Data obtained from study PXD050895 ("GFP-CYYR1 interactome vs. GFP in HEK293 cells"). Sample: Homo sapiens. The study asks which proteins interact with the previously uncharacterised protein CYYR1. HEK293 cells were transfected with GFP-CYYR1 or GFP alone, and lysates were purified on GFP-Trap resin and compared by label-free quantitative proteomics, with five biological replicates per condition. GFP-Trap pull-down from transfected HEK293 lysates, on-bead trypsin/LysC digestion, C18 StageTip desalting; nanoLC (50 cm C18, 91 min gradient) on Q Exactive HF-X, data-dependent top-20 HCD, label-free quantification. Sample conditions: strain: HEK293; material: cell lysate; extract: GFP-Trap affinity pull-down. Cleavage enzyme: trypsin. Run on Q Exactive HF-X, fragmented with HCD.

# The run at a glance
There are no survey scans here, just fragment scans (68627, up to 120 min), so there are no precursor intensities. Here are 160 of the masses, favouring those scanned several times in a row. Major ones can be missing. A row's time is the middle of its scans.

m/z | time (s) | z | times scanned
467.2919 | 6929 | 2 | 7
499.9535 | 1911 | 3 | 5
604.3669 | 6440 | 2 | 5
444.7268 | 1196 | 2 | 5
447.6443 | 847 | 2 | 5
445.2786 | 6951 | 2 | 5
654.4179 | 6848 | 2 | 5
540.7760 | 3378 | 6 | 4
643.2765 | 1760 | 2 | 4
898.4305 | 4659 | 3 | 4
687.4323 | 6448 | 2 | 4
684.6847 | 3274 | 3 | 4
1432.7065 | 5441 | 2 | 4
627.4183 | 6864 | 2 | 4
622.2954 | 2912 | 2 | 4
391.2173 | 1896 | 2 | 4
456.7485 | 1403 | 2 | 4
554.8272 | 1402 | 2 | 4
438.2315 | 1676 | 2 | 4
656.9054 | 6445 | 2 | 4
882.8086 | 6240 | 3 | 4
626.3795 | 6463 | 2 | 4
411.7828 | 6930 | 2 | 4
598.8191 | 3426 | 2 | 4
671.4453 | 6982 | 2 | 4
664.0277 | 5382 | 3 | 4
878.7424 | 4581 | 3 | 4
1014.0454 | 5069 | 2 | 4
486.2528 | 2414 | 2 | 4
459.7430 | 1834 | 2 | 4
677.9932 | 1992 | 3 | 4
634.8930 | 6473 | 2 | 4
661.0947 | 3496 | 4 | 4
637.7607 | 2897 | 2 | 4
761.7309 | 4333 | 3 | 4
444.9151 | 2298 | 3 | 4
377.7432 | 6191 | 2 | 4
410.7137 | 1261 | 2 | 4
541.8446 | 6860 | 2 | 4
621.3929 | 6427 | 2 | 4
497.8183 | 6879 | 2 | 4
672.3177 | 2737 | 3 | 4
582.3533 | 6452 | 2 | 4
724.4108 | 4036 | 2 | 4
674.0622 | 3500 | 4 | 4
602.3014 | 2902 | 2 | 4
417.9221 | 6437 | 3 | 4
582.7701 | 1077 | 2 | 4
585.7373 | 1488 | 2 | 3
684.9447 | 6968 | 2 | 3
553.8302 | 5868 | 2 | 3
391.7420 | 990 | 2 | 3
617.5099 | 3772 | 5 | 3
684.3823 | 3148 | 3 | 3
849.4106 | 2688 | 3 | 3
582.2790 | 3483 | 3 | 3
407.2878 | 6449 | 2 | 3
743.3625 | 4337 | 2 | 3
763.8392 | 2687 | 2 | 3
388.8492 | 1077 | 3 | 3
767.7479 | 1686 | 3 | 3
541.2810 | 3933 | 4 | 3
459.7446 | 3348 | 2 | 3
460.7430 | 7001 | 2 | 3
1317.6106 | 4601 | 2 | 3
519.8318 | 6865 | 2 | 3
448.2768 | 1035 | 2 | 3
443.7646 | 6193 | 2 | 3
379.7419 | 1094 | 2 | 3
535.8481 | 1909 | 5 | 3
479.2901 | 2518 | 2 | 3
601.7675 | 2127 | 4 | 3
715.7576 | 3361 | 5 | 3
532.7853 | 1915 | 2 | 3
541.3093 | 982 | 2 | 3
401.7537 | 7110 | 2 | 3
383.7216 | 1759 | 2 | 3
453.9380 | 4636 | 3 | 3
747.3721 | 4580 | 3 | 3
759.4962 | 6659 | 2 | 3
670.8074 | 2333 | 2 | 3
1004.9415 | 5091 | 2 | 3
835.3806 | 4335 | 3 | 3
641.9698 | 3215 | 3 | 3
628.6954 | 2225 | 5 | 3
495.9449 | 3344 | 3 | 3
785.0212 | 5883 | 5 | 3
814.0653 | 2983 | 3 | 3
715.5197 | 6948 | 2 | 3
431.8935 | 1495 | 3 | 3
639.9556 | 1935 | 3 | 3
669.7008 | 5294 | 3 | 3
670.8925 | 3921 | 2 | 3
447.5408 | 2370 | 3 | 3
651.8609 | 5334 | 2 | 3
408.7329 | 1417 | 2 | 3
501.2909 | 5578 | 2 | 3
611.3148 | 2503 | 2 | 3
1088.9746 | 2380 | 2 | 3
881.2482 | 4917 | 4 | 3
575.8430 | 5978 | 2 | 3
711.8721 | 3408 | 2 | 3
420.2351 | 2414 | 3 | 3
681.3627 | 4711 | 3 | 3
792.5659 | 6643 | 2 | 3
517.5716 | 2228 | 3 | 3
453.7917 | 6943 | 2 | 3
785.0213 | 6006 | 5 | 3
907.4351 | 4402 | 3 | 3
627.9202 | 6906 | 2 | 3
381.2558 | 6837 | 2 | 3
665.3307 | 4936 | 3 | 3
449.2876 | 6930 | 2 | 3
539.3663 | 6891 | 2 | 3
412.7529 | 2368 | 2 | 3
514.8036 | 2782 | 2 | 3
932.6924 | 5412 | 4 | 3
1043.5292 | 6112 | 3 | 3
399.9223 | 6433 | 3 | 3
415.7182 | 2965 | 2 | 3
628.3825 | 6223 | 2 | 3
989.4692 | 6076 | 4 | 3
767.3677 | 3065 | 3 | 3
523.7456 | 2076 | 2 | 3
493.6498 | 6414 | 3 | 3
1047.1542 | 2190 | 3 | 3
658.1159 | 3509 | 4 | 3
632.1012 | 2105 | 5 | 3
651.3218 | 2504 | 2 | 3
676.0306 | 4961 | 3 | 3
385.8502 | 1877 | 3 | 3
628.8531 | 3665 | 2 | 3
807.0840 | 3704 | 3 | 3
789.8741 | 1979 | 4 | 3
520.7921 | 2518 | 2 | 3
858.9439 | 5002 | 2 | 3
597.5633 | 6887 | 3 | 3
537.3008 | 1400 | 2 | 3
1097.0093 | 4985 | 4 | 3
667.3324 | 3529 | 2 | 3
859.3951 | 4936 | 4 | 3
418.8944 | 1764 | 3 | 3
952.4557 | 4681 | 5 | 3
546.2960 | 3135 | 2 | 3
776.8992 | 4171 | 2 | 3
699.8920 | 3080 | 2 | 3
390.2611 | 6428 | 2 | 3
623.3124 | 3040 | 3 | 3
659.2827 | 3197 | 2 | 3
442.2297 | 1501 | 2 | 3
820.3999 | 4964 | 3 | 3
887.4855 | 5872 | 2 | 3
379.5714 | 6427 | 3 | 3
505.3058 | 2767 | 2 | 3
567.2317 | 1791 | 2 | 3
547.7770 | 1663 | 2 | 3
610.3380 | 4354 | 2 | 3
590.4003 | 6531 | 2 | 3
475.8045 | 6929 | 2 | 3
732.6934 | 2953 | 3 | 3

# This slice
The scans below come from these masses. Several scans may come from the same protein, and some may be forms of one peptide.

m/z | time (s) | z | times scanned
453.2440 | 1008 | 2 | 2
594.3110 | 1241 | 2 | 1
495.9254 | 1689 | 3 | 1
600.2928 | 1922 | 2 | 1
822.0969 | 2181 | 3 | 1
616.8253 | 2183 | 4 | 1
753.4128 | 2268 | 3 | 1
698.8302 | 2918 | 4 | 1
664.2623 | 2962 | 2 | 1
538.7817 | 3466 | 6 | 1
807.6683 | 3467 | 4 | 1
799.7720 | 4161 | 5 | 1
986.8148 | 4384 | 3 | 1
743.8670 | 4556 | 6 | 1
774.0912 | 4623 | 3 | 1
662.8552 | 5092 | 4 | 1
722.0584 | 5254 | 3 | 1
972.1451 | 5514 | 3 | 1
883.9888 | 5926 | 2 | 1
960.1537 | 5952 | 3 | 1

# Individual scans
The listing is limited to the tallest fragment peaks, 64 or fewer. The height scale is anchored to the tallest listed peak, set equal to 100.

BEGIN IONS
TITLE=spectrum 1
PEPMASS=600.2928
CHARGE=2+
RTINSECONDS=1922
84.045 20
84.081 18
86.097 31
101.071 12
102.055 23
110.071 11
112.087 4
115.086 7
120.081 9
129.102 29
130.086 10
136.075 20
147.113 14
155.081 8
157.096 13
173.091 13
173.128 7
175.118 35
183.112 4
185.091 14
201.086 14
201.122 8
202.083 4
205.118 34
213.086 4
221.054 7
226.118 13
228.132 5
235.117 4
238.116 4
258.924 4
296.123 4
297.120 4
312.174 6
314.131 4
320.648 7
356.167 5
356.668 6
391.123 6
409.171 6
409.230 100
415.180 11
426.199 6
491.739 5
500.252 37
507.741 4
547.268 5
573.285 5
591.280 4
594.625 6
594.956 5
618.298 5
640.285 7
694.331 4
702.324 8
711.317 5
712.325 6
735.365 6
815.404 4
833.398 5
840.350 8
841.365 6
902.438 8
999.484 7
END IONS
Assigned peaks:
m/z 84.045: immonium E-H2O
m/z 86.097: immonium L/I
m/z 102.055: a1
m/z 110.071: immonium H
m/z 112.087: immonium R-NH3
m/z 120.081: immonium F
m/z 173.091: a2
m/z 175.118: y1
m/z 201.086: b2
m/z 491.739: y8-NH3²⁺
m/z 500.252: y8²⁺
m/z 573.285: y4
m/z 591.280: parent-H2O²⁺
m/z 702.324: y5
m/z 815.404: y6
m/z 902.438: y7
m/z 999.484: y8
Peptide: EAPSIENHFR
Assignment confidence: 0.99
From: Mitochondrial protein C2orf69 (C2orf69, Q8N8R5)

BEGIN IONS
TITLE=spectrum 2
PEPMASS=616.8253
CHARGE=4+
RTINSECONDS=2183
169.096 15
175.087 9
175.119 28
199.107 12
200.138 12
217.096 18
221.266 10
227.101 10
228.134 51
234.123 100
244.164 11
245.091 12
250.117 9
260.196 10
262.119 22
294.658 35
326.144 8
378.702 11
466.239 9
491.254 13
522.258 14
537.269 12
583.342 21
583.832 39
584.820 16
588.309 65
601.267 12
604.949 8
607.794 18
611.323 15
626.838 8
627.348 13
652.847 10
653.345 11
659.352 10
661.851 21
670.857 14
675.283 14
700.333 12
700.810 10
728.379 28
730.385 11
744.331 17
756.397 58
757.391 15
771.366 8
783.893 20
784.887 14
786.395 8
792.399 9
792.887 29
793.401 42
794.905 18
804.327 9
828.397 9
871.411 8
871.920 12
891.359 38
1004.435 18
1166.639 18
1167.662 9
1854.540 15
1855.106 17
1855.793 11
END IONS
Assigned peaks:
m/z 175.119: y1
m/z 294.658: y6²⁺
m/z 326.144: b3
m/z 378.702: y8²⁺
m/z 491.254: y5
m/z 588.309: y6
m/z 611.323: b12²⁺
m/z 652.847: b13-H2O²⁺
m/z 653.345: b13-NH3²⁺
m/z 659.352: y7
m/z 661.851: b13²⁺
m/z 730.385: b23³⁺
m/z 756.397: y8
Peptide: STHLKTPASGLQTPTSTPAPGSATR
Assignment confidence: 0.90
From: Splicing factor ESS-2 homolog (ESS2, Q96DF8)

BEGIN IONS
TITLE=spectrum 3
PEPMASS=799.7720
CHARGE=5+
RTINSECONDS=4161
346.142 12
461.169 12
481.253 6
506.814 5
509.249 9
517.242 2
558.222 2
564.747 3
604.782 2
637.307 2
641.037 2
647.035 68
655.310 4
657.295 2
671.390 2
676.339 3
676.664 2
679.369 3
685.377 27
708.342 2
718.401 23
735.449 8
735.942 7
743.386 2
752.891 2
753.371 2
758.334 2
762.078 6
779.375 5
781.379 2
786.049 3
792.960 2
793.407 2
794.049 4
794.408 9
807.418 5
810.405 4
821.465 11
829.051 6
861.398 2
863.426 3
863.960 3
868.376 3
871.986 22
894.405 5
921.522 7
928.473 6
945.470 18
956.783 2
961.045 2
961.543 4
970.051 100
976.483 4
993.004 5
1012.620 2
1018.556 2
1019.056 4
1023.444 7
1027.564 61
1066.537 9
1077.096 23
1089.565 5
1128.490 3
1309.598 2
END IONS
Assigned peaks:
m/z 564.747: y9²⁺
m/z 743.386: b14²⁺
m/z 786.049: b21³⁺
m/z 807.418: b15²⁺
m/z 829.051: b22³⁺
m/z 861.398: b23³⁺
m/z 868.376: y7
m/z 1128.490: y9
Peptide: RITAAQALAHAYFAQYHDPDDEPVADPYDQSFESR
Assignment confidence: 0.60
From: Mitogen-activated protein kinase 14 (MAPK14, Q16539), if the peptide is right
Looks chimeric with: DMVDPVTGDKLTDRDIIVLQR/3 at m/z 800.42, with b3 346.142, b4 461.169, b5 558.222, b7 758.334, y8 1012.620

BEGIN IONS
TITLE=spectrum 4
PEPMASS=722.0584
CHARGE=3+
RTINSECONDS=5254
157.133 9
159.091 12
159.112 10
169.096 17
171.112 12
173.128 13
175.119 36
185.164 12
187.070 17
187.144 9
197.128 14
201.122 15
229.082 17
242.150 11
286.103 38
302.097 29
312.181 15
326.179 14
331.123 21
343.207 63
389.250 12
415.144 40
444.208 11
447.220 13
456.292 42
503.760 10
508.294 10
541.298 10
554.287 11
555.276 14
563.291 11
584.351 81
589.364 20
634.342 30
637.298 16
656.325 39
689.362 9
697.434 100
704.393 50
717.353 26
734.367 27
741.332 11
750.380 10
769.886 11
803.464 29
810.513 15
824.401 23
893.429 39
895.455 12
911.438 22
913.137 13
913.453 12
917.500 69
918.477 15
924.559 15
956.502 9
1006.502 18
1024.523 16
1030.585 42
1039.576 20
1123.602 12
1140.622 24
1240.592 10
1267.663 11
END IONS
Assigned peaks:
m/z 169.096: PA internal
m/z 171.112: a2
m/z 173.128: SI-CO internal
m/z 175.119: y1
m/z 201.122: SI internal
m/z 242.150: LQ internal
m/z 326.179: y3-NH3
m/z 331.123: TDN internal
m/z 343.207: y3
m/z 444.208: ITDN internal
m/z 456.292: y4
m/z 541.298: b5
m/z 555.276: PLTQD internal
m/z 584.351: y5
m/z 656.325: b6
m/z 697.434: y6
m/z 810.513: y7
m/z 824.401: b8
m/z 893.429: b9-H2O
m/z 911.438: b9
m/z 918.477: y17-NH3²⁺
m/z 924.559: y8
m/z 1006.502: b10-H2O
m/z 1024.523: b10
m/z 1039.576: y9
m/z 1123.602: y10-NH3
m/z 1140.622: y10
m/z 1240.592: b12
Peptide: TPLTQDPASITDNLLQLPAR
Assignment confidence: 0.98
From: Splicing factor ESS-2 homolog (ESS2, Q96DF8)

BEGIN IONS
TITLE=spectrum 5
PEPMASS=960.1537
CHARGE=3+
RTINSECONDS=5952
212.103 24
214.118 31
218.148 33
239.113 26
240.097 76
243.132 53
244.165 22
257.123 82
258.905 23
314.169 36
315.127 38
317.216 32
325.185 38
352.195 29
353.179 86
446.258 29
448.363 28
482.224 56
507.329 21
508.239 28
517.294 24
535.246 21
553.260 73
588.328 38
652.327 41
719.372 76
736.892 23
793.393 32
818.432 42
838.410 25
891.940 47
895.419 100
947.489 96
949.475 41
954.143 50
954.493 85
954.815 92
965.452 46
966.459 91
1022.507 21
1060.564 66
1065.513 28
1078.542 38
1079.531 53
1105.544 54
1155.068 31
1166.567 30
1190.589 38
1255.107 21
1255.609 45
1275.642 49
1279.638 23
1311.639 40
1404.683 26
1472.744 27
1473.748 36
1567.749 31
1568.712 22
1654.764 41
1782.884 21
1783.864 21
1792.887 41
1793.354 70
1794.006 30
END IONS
Assigned peaks:
m/z 214.118: VN internal
m/z 218.148: y2
m/z 239.113: b2-H2O
m/z 240.097: b2-NH3
m/z 243.132: LE internal
m/z 257.123: b2
m/z 314.169: LEA internal
m/z 315.127: NEA internal
m/z 317.216: y3
m/z 352.195: b3-H2O
m/z 353.179: b3-NH3
m/z 446.258: y4
m/z 482.224: b4-NH3
m/z 508.239: KSYE internal
m/z 517.294: y5
m/z 553.260: b5-NH3
m/z 588.328: y6
m/z 652.327: b6-NH3
m/z 719.372: y7
m/z 793.393: b14-H2O²⁺
m/z 818.432: y8
m/z 891.940: y16²⁺
m/z 895.419: b8-NH3
m/z 947.489: y9
m/z 954.143: parent-H2O³⁺
m/z 965.452: b9-H2O
m/z 966.459: b9-NH3
m/z 1022.507: b18-NH3²⁺
m/z 1060.564: y10
m/z 1078.542: b10-H2O
m/z 1079.531: b10-NH3
m/z 1105.544: y20²⁺
m/z 1155.068: y21²⁺
m/z 1190.589: y22²⁺
m/z 1255.107: y23²⁺
m/z 1255.609: y23²⁺+i
m/z 1275.642: y12
m/z 1311.639: y24²⁺
m/z 1404.683: y13
m/z 1567.749: y14
m/z 1654.764: y15
m/z 1782.884: y16
Peptide: QQLEAVNEAIKSYESQIEVMAAEVAK
Assignment confidence: 0.99
From: Structural maintenance of chromosomes protein 2 (SMC2, O95347)

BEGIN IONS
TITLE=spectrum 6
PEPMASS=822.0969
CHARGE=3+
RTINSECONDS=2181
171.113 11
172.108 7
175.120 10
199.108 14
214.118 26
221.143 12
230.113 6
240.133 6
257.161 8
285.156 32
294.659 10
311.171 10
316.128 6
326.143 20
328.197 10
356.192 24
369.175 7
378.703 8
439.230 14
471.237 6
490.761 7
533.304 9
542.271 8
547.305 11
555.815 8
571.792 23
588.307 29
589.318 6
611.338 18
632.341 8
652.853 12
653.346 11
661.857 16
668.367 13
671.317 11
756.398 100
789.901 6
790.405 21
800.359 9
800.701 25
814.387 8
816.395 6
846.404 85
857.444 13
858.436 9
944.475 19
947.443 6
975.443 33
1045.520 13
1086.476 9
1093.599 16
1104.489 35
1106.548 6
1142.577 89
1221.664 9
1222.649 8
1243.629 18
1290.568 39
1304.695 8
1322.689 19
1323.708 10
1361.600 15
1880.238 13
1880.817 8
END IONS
Same neutral mass as scan 2, in a different charge state and at about the same time. The peaks in common include that scan's b3, b12²⁺, b13²⁺, y1, y6, y6²⁺, y8 and y8²⁺.
Assigned peaks:
m/z 171.113: GL internal
m/z 175.120: y1
m/z 199.108: TP internal
m/z 230.113: QT internal
m/z 294.659: y6²⁺
m/z 326.143: b3
m/z 378.703: y8²⁺
m/z 439.230: b4
m/z 490.761: b10²⁺
m/z 547.305: b11²⁺
m/z 571.792: y12²⁺
m/z 588.307: y6
m/z 611.338: b12²⁺
m/z 652.853: b13-H2O²⁺
m/z 653.346: b13-NH3²⁺
m/z 661.857: b13²⁺
m/z 668.367: b6
m/z 756.398: y8
m/z 857.444: y9
m/z 944.475: y10
m/z 1045.520: y11
m/z 1093.599: b11
m/z 1142.577: y12
m/z 1221.664: b12
m/z 1243.629: y13
m/z 1304.695: b13-H2O
m/z 1322.689: b13
Peptide: STHLKTPASGLQTPTSTPAPGSATR
Assignment confidence: 0.99
From: Splicing factor ESS-2 homolog (ESS2, Q96DF8)

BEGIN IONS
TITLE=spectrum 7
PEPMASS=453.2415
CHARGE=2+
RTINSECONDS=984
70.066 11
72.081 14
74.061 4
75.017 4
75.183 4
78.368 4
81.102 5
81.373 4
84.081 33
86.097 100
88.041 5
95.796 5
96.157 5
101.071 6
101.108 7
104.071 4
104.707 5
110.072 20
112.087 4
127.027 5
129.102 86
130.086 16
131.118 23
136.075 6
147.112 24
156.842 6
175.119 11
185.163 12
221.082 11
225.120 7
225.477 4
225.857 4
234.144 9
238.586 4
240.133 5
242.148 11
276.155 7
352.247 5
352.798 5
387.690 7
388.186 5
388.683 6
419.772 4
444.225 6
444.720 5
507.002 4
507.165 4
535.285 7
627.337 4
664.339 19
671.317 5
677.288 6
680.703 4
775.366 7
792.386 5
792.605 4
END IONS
Assigned peaks:
m/z 84.081: immonium K-NH3
m/z 86.097: immonium L/I
m/z 101.071: immonium Q
m/z 101.108: immonium K
m/z 129.102: y1-H2O
m/z 130.086: y1-NH3
m/z 147.112: y1
m/z 225.120: b2-NH3
m/z 242.148: b2
m/z 276.155: y2
m/z 387.690: y6-H2O²⁺
m/z 388.186: y6-NH3²⁺
m/z 444.720: parent-NH3²⁺
m/z 535.285: y4
m/z 664.339: y5
m/z 775.366: y6-NH3
m/z 792.386: y6
Peptide: LQEMKEK
Assignment confidence: 0.95
From: Structural maintenance of chromosomes protein 2 (SMC2, O95347) (or a close relative)

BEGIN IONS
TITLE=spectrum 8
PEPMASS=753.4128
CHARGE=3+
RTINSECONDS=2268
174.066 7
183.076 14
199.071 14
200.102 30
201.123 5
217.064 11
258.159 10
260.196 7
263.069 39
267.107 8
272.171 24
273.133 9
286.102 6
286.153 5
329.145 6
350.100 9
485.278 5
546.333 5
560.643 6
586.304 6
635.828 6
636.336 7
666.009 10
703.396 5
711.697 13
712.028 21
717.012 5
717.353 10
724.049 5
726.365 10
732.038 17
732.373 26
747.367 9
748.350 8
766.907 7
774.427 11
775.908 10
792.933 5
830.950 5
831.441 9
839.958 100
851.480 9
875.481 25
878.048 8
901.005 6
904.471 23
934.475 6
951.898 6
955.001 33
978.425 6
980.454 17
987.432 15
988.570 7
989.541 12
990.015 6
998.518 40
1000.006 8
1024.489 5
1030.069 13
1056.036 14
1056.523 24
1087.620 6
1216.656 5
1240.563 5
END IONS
Assigned peaks:
m/z 183.076: b2-NH3
m/z 200.102: b2
m/z 260.196: y2
m/z 329.145: b3
m/z 586.304: b10²⁺
m/z 635.828: b11²⁺
m/z 703.396: y6
m/z 774.427: y7
m/z 851.480: y15²⁺
m/z 875.481: y8
m/z 988.570: y9
m/z 1000.006: b18²⁺
m/z 1030.069: y18²⁺
m/z 1087.620: y10
m/z 1216.656: y11
Peptide: AQEEVTKQKEVITAQDTVIK
Assignment confidence: 0.99
From: Structural maintenance of chromosomes protein 2 (SMC2, O95347)

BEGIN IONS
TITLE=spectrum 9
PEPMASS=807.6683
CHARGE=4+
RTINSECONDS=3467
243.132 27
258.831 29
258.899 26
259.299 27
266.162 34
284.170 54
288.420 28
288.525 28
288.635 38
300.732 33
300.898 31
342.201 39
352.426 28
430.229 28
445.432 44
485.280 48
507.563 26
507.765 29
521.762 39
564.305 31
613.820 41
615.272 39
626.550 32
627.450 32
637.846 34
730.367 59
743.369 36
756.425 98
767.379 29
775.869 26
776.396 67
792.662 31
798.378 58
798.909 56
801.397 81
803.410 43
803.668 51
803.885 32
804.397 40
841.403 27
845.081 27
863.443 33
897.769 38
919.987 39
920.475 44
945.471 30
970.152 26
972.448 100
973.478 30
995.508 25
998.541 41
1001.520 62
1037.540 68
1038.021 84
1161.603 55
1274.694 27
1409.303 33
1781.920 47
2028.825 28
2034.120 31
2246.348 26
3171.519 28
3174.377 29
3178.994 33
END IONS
Assigned peaks:
m/z 266.162: y2-H2O
m/z 284.170: y2
m/z 521.762: b9²⁺
m/z 613.820: b11²⁺
m/z 615.272: b5
m/z 743.369: b6
m/z 798.909: y13²⁺
m/z 803.410: parent-NH3⁴⁺
m/z 803.668: parent-NH3⁴⁺+i
m/z 863.443: y14²⁺
m/z 919.987: y15²⁺
m/z 1001.520: y16²⁺
m/z 1161.603: y9
Peptide: AREEEKGIELAYLEQLHGQHEAWLIHK
Assignment confidence: 0.90
From: Deoxyguanosine kinase, mitochondrial (DGUOK, Q16854)

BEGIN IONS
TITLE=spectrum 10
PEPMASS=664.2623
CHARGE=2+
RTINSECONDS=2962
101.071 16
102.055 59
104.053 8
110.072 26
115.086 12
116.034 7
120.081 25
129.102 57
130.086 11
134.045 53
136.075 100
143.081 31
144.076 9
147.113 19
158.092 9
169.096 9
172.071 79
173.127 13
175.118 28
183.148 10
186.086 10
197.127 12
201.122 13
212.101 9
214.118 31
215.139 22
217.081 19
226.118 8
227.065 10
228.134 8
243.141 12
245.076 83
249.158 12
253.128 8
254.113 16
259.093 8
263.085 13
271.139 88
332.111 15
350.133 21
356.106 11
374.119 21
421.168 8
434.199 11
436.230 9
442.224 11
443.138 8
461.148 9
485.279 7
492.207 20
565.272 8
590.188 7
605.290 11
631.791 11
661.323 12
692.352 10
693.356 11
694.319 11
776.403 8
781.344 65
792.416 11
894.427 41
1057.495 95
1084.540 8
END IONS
Assigned peaks:
m/z 102.055: immonium E
m/z 115.086: a2
m/z 116.034: y1-H2O
m/z 134.045: y1
m/z 136.075: immonium Y
m/z 143.081: b2
m/z 214.118: b3
m/z 245.076: y2-H2O
m/z 263.085: y2
m/z 350.133: AYD internal
m/z 374.119: y3-H2O
m/z 421.168: AAYD internal
m/z 461.148: SEDE internal
m/z 492.207: b5
m/z 605.290: b6
Peptide: AAAYDISEDEED
Assignment confidence: 0.99
From: Choline-phosphate cytidylyltransferase A (PCYT1A, P49585)
Looks chimeric with: NGVYISEENFR/2 at m/z 664.32, with b2 172.071, y1 175.118, b3 271.139, b4 434.199, y3 436.230, y4 565.272, y6 781.344, y7 894.427, y8 1057.495

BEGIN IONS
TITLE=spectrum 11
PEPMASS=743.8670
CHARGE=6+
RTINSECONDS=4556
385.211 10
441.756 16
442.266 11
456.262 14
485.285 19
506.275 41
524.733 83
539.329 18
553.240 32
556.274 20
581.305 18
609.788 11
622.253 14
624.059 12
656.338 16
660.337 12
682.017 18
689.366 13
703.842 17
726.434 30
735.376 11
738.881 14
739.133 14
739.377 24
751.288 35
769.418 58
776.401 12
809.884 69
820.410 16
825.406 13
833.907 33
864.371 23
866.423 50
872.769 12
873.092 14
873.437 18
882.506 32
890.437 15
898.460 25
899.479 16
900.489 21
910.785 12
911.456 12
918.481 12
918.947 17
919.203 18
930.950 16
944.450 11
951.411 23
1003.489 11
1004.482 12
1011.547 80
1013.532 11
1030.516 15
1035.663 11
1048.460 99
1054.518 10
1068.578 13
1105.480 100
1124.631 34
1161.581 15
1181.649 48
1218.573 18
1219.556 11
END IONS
Assigned peaks:
m/z 553.240: b5-NH3
m/z 556.274: y15³⁺
m/z 581.305: y10²⁺
m/z 660.337: y12²⁺
m/z 703.842: y13²⁺
m/z 825.406: y15-NH3²⁺
m/z 833.907: y15²⁺
m/z 873.437: b15-H2O²⁺
m/z 890.437: y16²⁺
m/z 1161.581: y10
Peptide: NAPWTLTPEFLAEHRIDFVAHDDIPYSSAGSDDVYKHIK selected as M+3
Assignment confidence: 0.35
Not ruled out: N(deam)APWTLTPEFLAEHRIDFVAHDDIPYSSAGSDDVYKHIK selected as M+2 (confidence 0.25)
Either deamidation, or the instrument picked a heavier isotope.
From: Choline-phosphate cytidylyltransferase A (PCYT1A, P49585), if the peptide is right

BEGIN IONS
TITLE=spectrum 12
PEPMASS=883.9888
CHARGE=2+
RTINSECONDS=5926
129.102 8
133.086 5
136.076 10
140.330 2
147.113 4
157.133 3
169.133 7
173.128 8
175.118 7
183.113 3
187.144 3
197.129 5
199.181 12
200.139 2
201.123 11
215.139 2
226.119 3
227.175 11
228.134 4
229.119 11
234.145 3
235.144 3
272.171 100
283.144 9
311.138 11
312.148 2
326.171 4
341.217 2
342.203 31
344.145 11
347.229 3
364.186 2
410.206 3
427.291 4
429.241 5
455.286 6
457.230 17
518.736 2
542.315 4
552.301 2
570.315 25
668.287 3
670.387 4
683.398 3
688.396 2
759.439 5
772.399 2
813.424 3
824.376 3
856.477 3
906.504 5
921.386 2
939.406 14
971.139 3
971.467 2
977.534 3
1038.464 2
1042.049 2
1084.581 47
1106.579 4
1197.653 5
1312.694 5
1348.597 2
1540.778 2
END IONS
Assigned peaks:
m/z 175.118: y1
m/z 199.181: a2
m/z 201.123: LD-CO internal
m/z 227.175: b2
m/z 229.119: LD internal
m/z 272.171: y2
m/z 326.171: DIP internal
m/z 342.203: b3
m/z 344.145: DID internal
m/z 427.291: a4
m/z 455.286: b4
m/z 457.230: LDID internal
m/z 542.315: a5
m/z 552.301: b5-H2O
m/z 570.315: b5
m/z 670.387: y6
m/z 683.398: b6
m/z 1084.581: y10
m/z 1197.653: y11
m/z 1312.694: y12
Peptide: ILDIDIPMSVGIIDPR
Assignment confidence: 0.99
From: Alpha-globin transcription factor CP2 (TFCP2, Q12800)

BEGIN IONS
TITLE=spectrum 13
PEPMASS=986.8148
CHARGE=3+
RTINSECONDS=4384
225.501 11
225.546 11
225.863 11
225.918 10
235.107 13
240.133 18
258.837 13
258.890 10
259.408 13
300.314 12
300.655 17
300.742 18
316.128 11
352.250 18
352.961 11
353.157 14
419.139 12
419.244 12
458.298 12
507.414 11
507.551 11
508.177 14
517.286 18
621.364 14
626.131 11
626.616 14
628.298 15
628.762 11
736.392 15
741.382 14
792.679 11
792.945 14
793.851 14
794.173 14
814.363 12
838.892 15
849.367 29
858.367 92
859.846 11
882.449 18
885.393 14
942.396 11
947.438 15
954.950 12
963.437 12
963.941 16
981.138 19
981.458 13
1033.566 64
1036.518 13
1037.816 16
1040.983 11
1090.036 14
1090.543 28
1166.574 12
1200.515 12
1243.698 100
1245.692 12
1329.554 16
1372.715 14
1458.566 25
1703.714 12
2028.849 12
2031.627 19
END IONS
Assigned peaks:
m/z 517.286: y9²⁺
m/z 621.364: y5
m/z 628.298: b6
m/z 736.392: y6
m/z 793.851: b15²⁺
m/z 814.363: b8
m/z 849.367: b16-H2O²⁺
m/z 858.367: b16²⁺
m/z 885.393: b9
m/z 963.437: b18²⁺
m/z 963.941: b18²⁺+i
m/z 981.138: parent-NH3³⁺
m/z 1033.566: y9
m/z 1200.515: b12
m/z 1243.698: y11
m/z 1329.554: b13
m/z 1372.715: y12
m/z 1458.566: b14
Peptide: GRGLEDGEAGEEEEKEPLPSLDVFLSR
Assignment confidence: 0.90
From: Splicing factor ESS-2 homolog (ESS2, Q96DF8)

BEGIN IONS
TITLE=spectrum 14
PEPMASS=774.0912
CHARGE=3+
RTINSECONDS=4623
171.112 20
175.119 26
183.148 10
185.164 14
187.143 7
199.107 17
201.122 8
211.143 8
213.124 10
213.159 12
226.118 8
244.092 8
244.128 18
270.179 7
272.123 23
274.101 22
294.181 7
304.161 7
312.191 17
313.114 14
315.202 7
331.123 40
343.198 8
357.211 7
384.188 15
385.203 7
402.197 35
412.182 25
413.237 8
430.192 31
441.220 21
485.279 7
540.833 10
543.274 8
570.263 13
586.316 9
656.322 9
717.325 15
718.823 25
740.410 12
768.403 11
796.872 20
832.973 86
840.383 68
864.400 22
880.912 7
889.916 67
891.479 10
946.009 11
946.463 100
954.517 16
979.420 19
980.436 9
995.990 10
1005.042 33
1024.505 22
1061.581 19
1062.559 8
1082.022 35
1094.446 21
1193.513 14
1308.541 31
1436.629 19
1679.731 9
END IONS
Assigned peaks:
m/z 171.112: a2
m/z 175.119: y1
m/z 199.107: b2
m/z 294.181: b3-H2O
m/z 312.191: b3
m/z 343.198: LTQ internal
m/z 412.182: QDPA internal
m/z 413.237: b4
m/z 540.833: y9²⁺
m/z 656.322: b6
m/z 740.410: y13-NH3²⁺
m/z 832.973: y15²⁺
m/z 946.009: y17-NH3²⁺
m/z 954.517: y17²⁺
m/z 1005.042: y18²⁺
m/z 1061.581: y19²⁺
Peptide: TPLTQDPASITDNLLQLPARR
Assignment confidence: 0.90
From: Splicing factor ESS-2 homolog (ESS2, Q96DF8)
Looks chimeric with: SADGVIVSGVKDVDDFFEHER/3 at m/z 774.37, with b3 274.101, y2 304.161, b4 331.123, b5 430.192, y3 441.220, b6 543.274, y4 570.263, y5 717.325, y6 864.400, y7 979.420, y8 1094.446, y9 1193.513, y10 1308.541

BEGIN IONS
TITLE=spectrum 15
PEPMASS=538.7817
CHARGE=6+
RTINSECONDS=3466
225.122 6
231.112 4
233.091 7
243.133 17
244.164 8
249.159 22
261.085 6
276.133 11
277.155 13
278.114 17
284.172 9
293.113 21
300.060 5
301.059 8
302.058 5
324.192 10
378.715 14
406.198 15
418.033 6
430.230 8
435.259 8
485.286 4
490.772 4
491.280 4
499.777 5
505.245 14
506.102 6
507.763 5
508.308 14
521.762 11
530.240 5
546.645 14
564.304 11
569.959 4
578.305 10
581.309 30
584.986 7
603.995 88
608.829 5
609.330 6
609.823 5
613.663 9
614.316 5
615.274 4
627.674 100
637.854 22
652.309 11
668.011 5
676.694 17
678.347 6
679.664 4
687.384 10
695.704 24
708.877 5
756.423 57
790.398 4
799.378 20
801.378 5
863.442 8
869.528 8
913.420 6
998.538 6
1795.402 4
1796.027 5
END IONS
Same neutral mass as scan 9, at another charge and at about the same time. The peaks in common include that scan's b5, b9²⁺, y2 and y14²⁺.
Assigned peaks:
m/z 284.172: y2
m/z 521.762: b9²⁺
m/z 578.305: b10²⁺
m/z 581.309: y9²⁺
m/z 609.823: y10²⁺
m/z 613.663: y15³⁺
m/z 615.274: b5
m/z 668.011: y16³⁺
m/z 678.347: y11²⁺
m/z 790.398: y13-NH3²⁺
m/z 863.442: y14²⁺
Peptide: AREEEKGIELAYLEQLHGQHEAWLIHK
Assignment confidence: 0.90
From: Deoxyguanosine kinase, mitochondrial (DGUOK, Q16854)

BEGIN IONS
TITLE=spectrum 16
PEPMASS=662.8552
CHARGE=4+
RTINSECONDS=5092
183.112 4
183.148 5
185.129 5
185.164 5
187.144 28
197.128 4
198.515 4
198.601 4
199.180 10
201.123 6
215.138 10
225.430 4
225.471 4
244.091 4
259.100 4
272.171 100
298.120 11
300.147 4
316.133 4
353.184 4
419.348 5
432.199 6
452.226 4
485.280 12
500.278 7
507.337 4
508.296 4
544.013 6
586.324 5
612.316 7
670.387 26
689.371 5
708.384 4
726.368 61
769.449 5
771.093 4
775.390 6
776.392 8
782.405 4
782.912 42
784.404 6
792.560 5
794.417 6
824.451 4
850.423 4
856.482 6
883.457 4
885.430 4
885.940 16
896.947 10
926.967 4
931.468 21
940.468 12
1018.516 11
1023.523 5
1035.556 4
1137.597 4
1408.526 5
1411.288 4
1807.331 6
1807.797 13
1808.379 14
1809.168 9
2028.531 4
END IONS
Assigned peaks:
m/z 272.171: y2
m/z 500.278: y4
m/z 612.316: b10²⁺
m/z 670.387: y6
m/z 726.368: b12²⁺
m/z 769.449: y7
m/z 782.912: b13²⁺
m/z 856.482: y8
m/z 896.947: b15²⁺
m/z 931.468: b16-H2O²⁺
m/z 940.468: b16²⁺
m/z 1018.516: b18²⁺
Peptide: WNRPGDRILDIDIPMSVGIIDPR
Assignment confidence: 0.90
From: Alpha-globin transcription factor CP2 (TFCP2, Q12800)

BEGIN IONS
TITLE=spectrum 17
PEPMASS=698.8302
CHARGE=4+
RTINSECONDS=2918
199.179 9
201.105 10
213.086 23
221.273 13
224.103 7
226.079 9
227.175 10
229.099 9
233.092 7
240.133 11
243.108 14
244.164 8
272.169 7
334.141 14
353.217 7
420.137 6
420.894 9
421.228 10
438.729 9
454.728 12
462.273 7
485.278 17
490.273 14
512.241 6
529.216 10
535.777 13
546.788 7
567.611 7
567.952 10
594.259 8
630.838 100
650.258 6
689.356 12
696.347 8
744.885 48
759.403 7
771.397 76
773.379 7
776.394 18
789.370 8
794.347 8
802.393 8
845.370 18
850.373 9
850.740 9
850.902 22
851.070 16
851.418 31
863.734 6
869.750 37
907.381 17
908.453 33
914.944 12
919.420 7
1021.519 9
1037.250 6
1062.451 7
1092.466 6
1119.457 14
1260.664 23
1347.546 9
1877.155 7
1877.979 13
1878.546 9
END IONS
Assigned peaks:
m/z 201.105: PM-CO internal
m/z 213.086: PD internal
m/z 226.079: b3-NH3
m/z 229.099: PM internal
m/z 240.133: PAA internal
m/z 243.108: b3
m/z 353.217: PAAL internal
m/z 420.894: y12³⁺
m/z 421.228: y12³⁺+i
m/z 454.728: y8²⁺
m/z 490.273: PAALH internal
m/z 546.788: y10²⁺
m/z 567.611: y16³⁺
m/z 630.838: y12²⁺
m/z 696.347: y13²⁺
m/z 744.885: y14²⁺
m/z 771.397: y7
m/z 789.370: y23³⁺
m/z 802.393: y15²⁺
m/z 850.740: y25³⁺
m/z 851.070: y25³⁺+i
m/z 869.750: y26³⁺
m/z 908.453: y8
m/z 914.944: y18²⁺
m/z 1092.466: b12
m/z 1260.664: y12
Peptide: GQGPSAEAHEGAPDPMPAALHPEEVAAR
Assignment confidence: 0.90
From: Ribonucleoprotein PTB-binding 2 (RAVER2, Q9HCJ3)

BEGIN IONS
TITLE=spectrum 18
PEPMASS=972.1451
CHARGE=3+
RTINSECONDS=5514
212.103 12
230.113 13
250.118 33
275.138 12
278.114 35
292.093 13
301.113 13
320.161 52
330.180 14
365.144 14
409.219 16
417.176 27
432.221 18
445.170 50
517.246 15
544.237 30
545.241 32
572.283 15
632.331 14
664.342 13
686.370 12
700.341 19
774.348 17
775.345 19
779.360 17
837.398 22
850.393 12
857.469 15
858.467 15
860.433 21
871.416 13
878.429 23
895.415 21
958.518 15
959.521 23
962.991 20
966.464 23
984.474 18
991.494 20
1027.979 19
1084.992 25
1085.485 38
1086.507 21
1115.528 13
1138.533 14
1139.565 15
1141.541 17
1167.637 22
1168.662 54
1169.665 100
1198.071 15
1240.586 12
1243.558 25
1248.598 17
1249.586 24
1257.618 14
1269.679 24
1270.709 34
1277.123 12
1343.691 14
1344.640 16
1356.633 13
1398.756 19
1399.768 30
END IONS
Assigned peaks:
m/z 301.113: NGE internal
m/z 320.161: b3
m/z 409.219: y3
m/z 544.237: QMFH internal
m/z 572.283: y4
m/z 700.341: y5
m/z 837.398: y6
m/z 966.464: parent-NH3³⁺
m/z 984.474: y7
m/z 1027.979: y17²⁺
m/z 1084.992: y18²⁺
m/z 1085.485: y18²⁺+i
m/z 1115.528: y8
m/z 1141.541: y19²⁺
m/z 1198.071: y20²⁺
m/z 1243.558: y9
m/z 1248.598: y21²⁺
m/z 1356.633: y10
Peptide: TAFVTLLNGEQAQNAIQMFHQYSFR
Assignment confidence: 0.99
From: Ribonucleoprotein PTB-binding 2 (RAVER2, Q9HCJ3)

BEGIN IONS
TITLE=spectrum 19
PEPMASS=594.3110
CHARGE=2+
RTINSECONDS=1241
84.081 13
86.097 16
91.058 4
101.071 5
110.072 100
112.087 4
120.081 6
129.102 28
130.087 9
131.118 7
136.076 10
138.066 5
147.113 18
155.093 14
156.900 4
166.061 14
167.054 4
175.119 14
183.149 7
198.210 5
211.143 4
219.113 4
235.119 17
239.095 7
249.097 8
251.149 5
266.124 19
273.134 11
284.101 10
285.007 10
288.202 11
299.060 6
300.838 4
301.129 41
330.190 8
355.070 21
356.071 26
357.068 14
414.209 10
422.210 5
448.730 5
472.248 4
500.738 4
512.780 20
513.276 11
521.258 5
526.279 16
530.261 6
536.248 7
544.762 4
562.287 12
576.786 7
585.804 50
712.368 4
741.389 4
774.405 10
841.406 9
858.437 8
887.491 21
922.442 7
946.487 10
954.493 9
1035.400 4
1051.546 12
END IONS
Assigned peaks:
m/z 84.081: immonium K-NH3
m/z 86.097: immonium L/I
m/z 101.071: immonium Q
m/z 110.072: immonium H
m/z 112.087: immonium R-NH3
m/z 129.102: y1-H2O
m/z 130.087: y1-NH3
m/z 136.076: immonium Y
m/z 147.113: y1
m/z 251.149: HL internal
m/z 273.134: a2
m/z 301.129: b2
m/z 414.209: b3
m/z 512.780: y8²⁺
m/z 513.276: QERV internal
m/z 521.258: b8²⁺
m/z 585.804: parent-NH3²⁺
m/z 774.405: y6
m/z 887.491: y7
Peptide: YHLQERVDK
Assignment confidence: 0.55
From: Choline-phosphate cytidylyltransferase A (PCYT1A, P49585), if the peptide is right

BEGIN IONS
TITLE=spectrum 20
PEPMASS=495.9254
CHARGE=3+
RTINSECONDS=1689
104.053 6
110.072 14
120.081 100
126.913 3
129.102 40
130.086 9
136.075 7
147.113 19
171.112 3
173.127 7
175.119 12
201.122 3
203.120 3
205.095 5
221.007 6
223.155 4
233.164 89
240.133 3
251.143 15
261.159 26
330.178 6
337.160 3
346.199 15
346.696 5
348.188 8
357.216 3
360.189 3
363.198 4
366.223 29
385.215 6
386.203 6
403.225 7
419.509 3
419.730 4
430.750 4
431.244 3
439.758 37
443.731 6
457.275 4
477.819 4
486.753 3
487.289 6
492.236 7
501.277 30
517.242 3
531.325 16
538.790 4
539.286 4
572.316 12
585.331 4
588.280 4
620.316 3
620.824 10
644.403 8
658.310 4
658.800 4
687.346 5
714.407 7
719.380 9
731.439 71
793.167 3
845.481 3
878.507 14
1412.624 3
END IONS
Assigned peaks:
m/z 104.053: immonium M
m/z 110.072: immonium H
m/z 120.081: immonium F
m/z 175.119: y1
m/z 223.155: a2
m/z 251.143: y4²⁺
m/z 386.203: KEAG internal
m/z 501.277: y4
m/z 572.316: y5
m/z 719.380: y6
Peptide: HIKEAGMFAPTQR
Assignment confidence: 0.90
From: Choline-phosphate cytidylyltransferase A (PCYT1A, P49585)

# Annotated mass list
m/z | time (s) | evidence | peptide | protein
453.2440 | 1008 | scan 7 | LQEMKEK | SMC2 (or a close relative)
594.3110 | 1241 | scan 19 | YHLQERVDK (uncertain) | PCYT1A, if the peptide is right
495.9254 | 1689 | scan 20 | HIKEAGMFAPTQR | PCYT1A
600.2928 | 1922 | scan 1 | EAPSIENHFR | C2orf69
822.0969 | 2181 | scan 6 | STHLKTPASGLQTPTSTPAPGSATR | ESS2
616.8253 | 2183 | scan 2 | STHLKTPASGLQTPTSTPAPGSATR | ESS2
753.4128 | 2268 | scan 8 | AQEEVTKQKEVITAQDTVIK | SMC2
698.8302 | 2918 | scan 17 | GQGPSAEAHEGAPDPMPAALHPEEVAAR | RAVER2
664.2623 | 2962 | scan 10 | AAAYDISEDEED | PCYT1A
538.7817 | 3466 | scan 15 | AREEEKGIELAYLEQLHGQHEAWLIHK | DGUOK
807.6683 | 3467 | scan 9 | AREEEKGIELAYLEQLHGQHEAWLIHK | DGUOK
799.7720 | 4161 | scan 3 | RITAAQALAHAYFAQYHDPDDEPVADPYDQSFESR (uncertain) | MAPK14, if the peptide is right
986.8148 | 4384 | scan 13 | GRGLEDGEAGEEEEKEPLPSLDVFLSR | ESS2
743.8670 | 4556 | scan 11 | NAPWTLTPEFLAEHRIDFVAHDDIPYSSAGSDDVYKHIK selected as M+3 (only a guess) | PCYT1A, if the peptide is right
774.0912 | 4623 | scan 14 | TPLTQDPASITDNLLQLPARR | ESS2
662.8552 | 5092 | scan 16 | WNRPGDRILDIDIPMSVGIIDPR | TFCP2
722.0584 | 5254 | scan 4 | TPLTQDPASITDNLLQLPAR | ESS2
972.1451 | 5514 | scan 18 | TAFVTLLNGEQAQNAIQMFHQYSFR | RAVER2
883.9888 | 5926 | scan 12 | ILDIDIPMSVGIIDPR | TFCP2
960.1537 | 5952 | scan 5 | QQLEAVNEAIKSYESQIEVMAAEVAK | SMC2

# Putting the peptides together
- Scans 2, 4, 6, 13 and 14: 4 peptides of Splicing factor ESS-2 homolog (ESS2, Q96DF8). These scans cover residues 128-154 and 425-470 of its 476 residues.
- Scans 5, 7 and 8: 3 peptides of Structural maintenance of chromosomes protein 2 (SMC2, O95347). These scans cover residues 838-863, 871-890 and 972-978 of its 1197 residues. 1 of the peptides could also come from a close relative.
- Scans 10 and 20: 2 peptides of Choline-phosphate cytidylyltransferase A (PCYT1A, P49585). These scans cover residues 184-196 and 356-367 of its 367 residues. Scans 11 and 19 may belong here too.
- Scans 12 and 16: 2 peptides of Alpha-globin transcription factor CP2 (TFCP2, Q12800). These scans cover residues 142-164 of its 502 residues.
- Scans 17 and 18: 2 peptides of Ribonucleoprotein PTB-binding 2 (RAVER2, Q9HCJ3). These scans cover residues 30-57 and 105-129 of its 691 residues.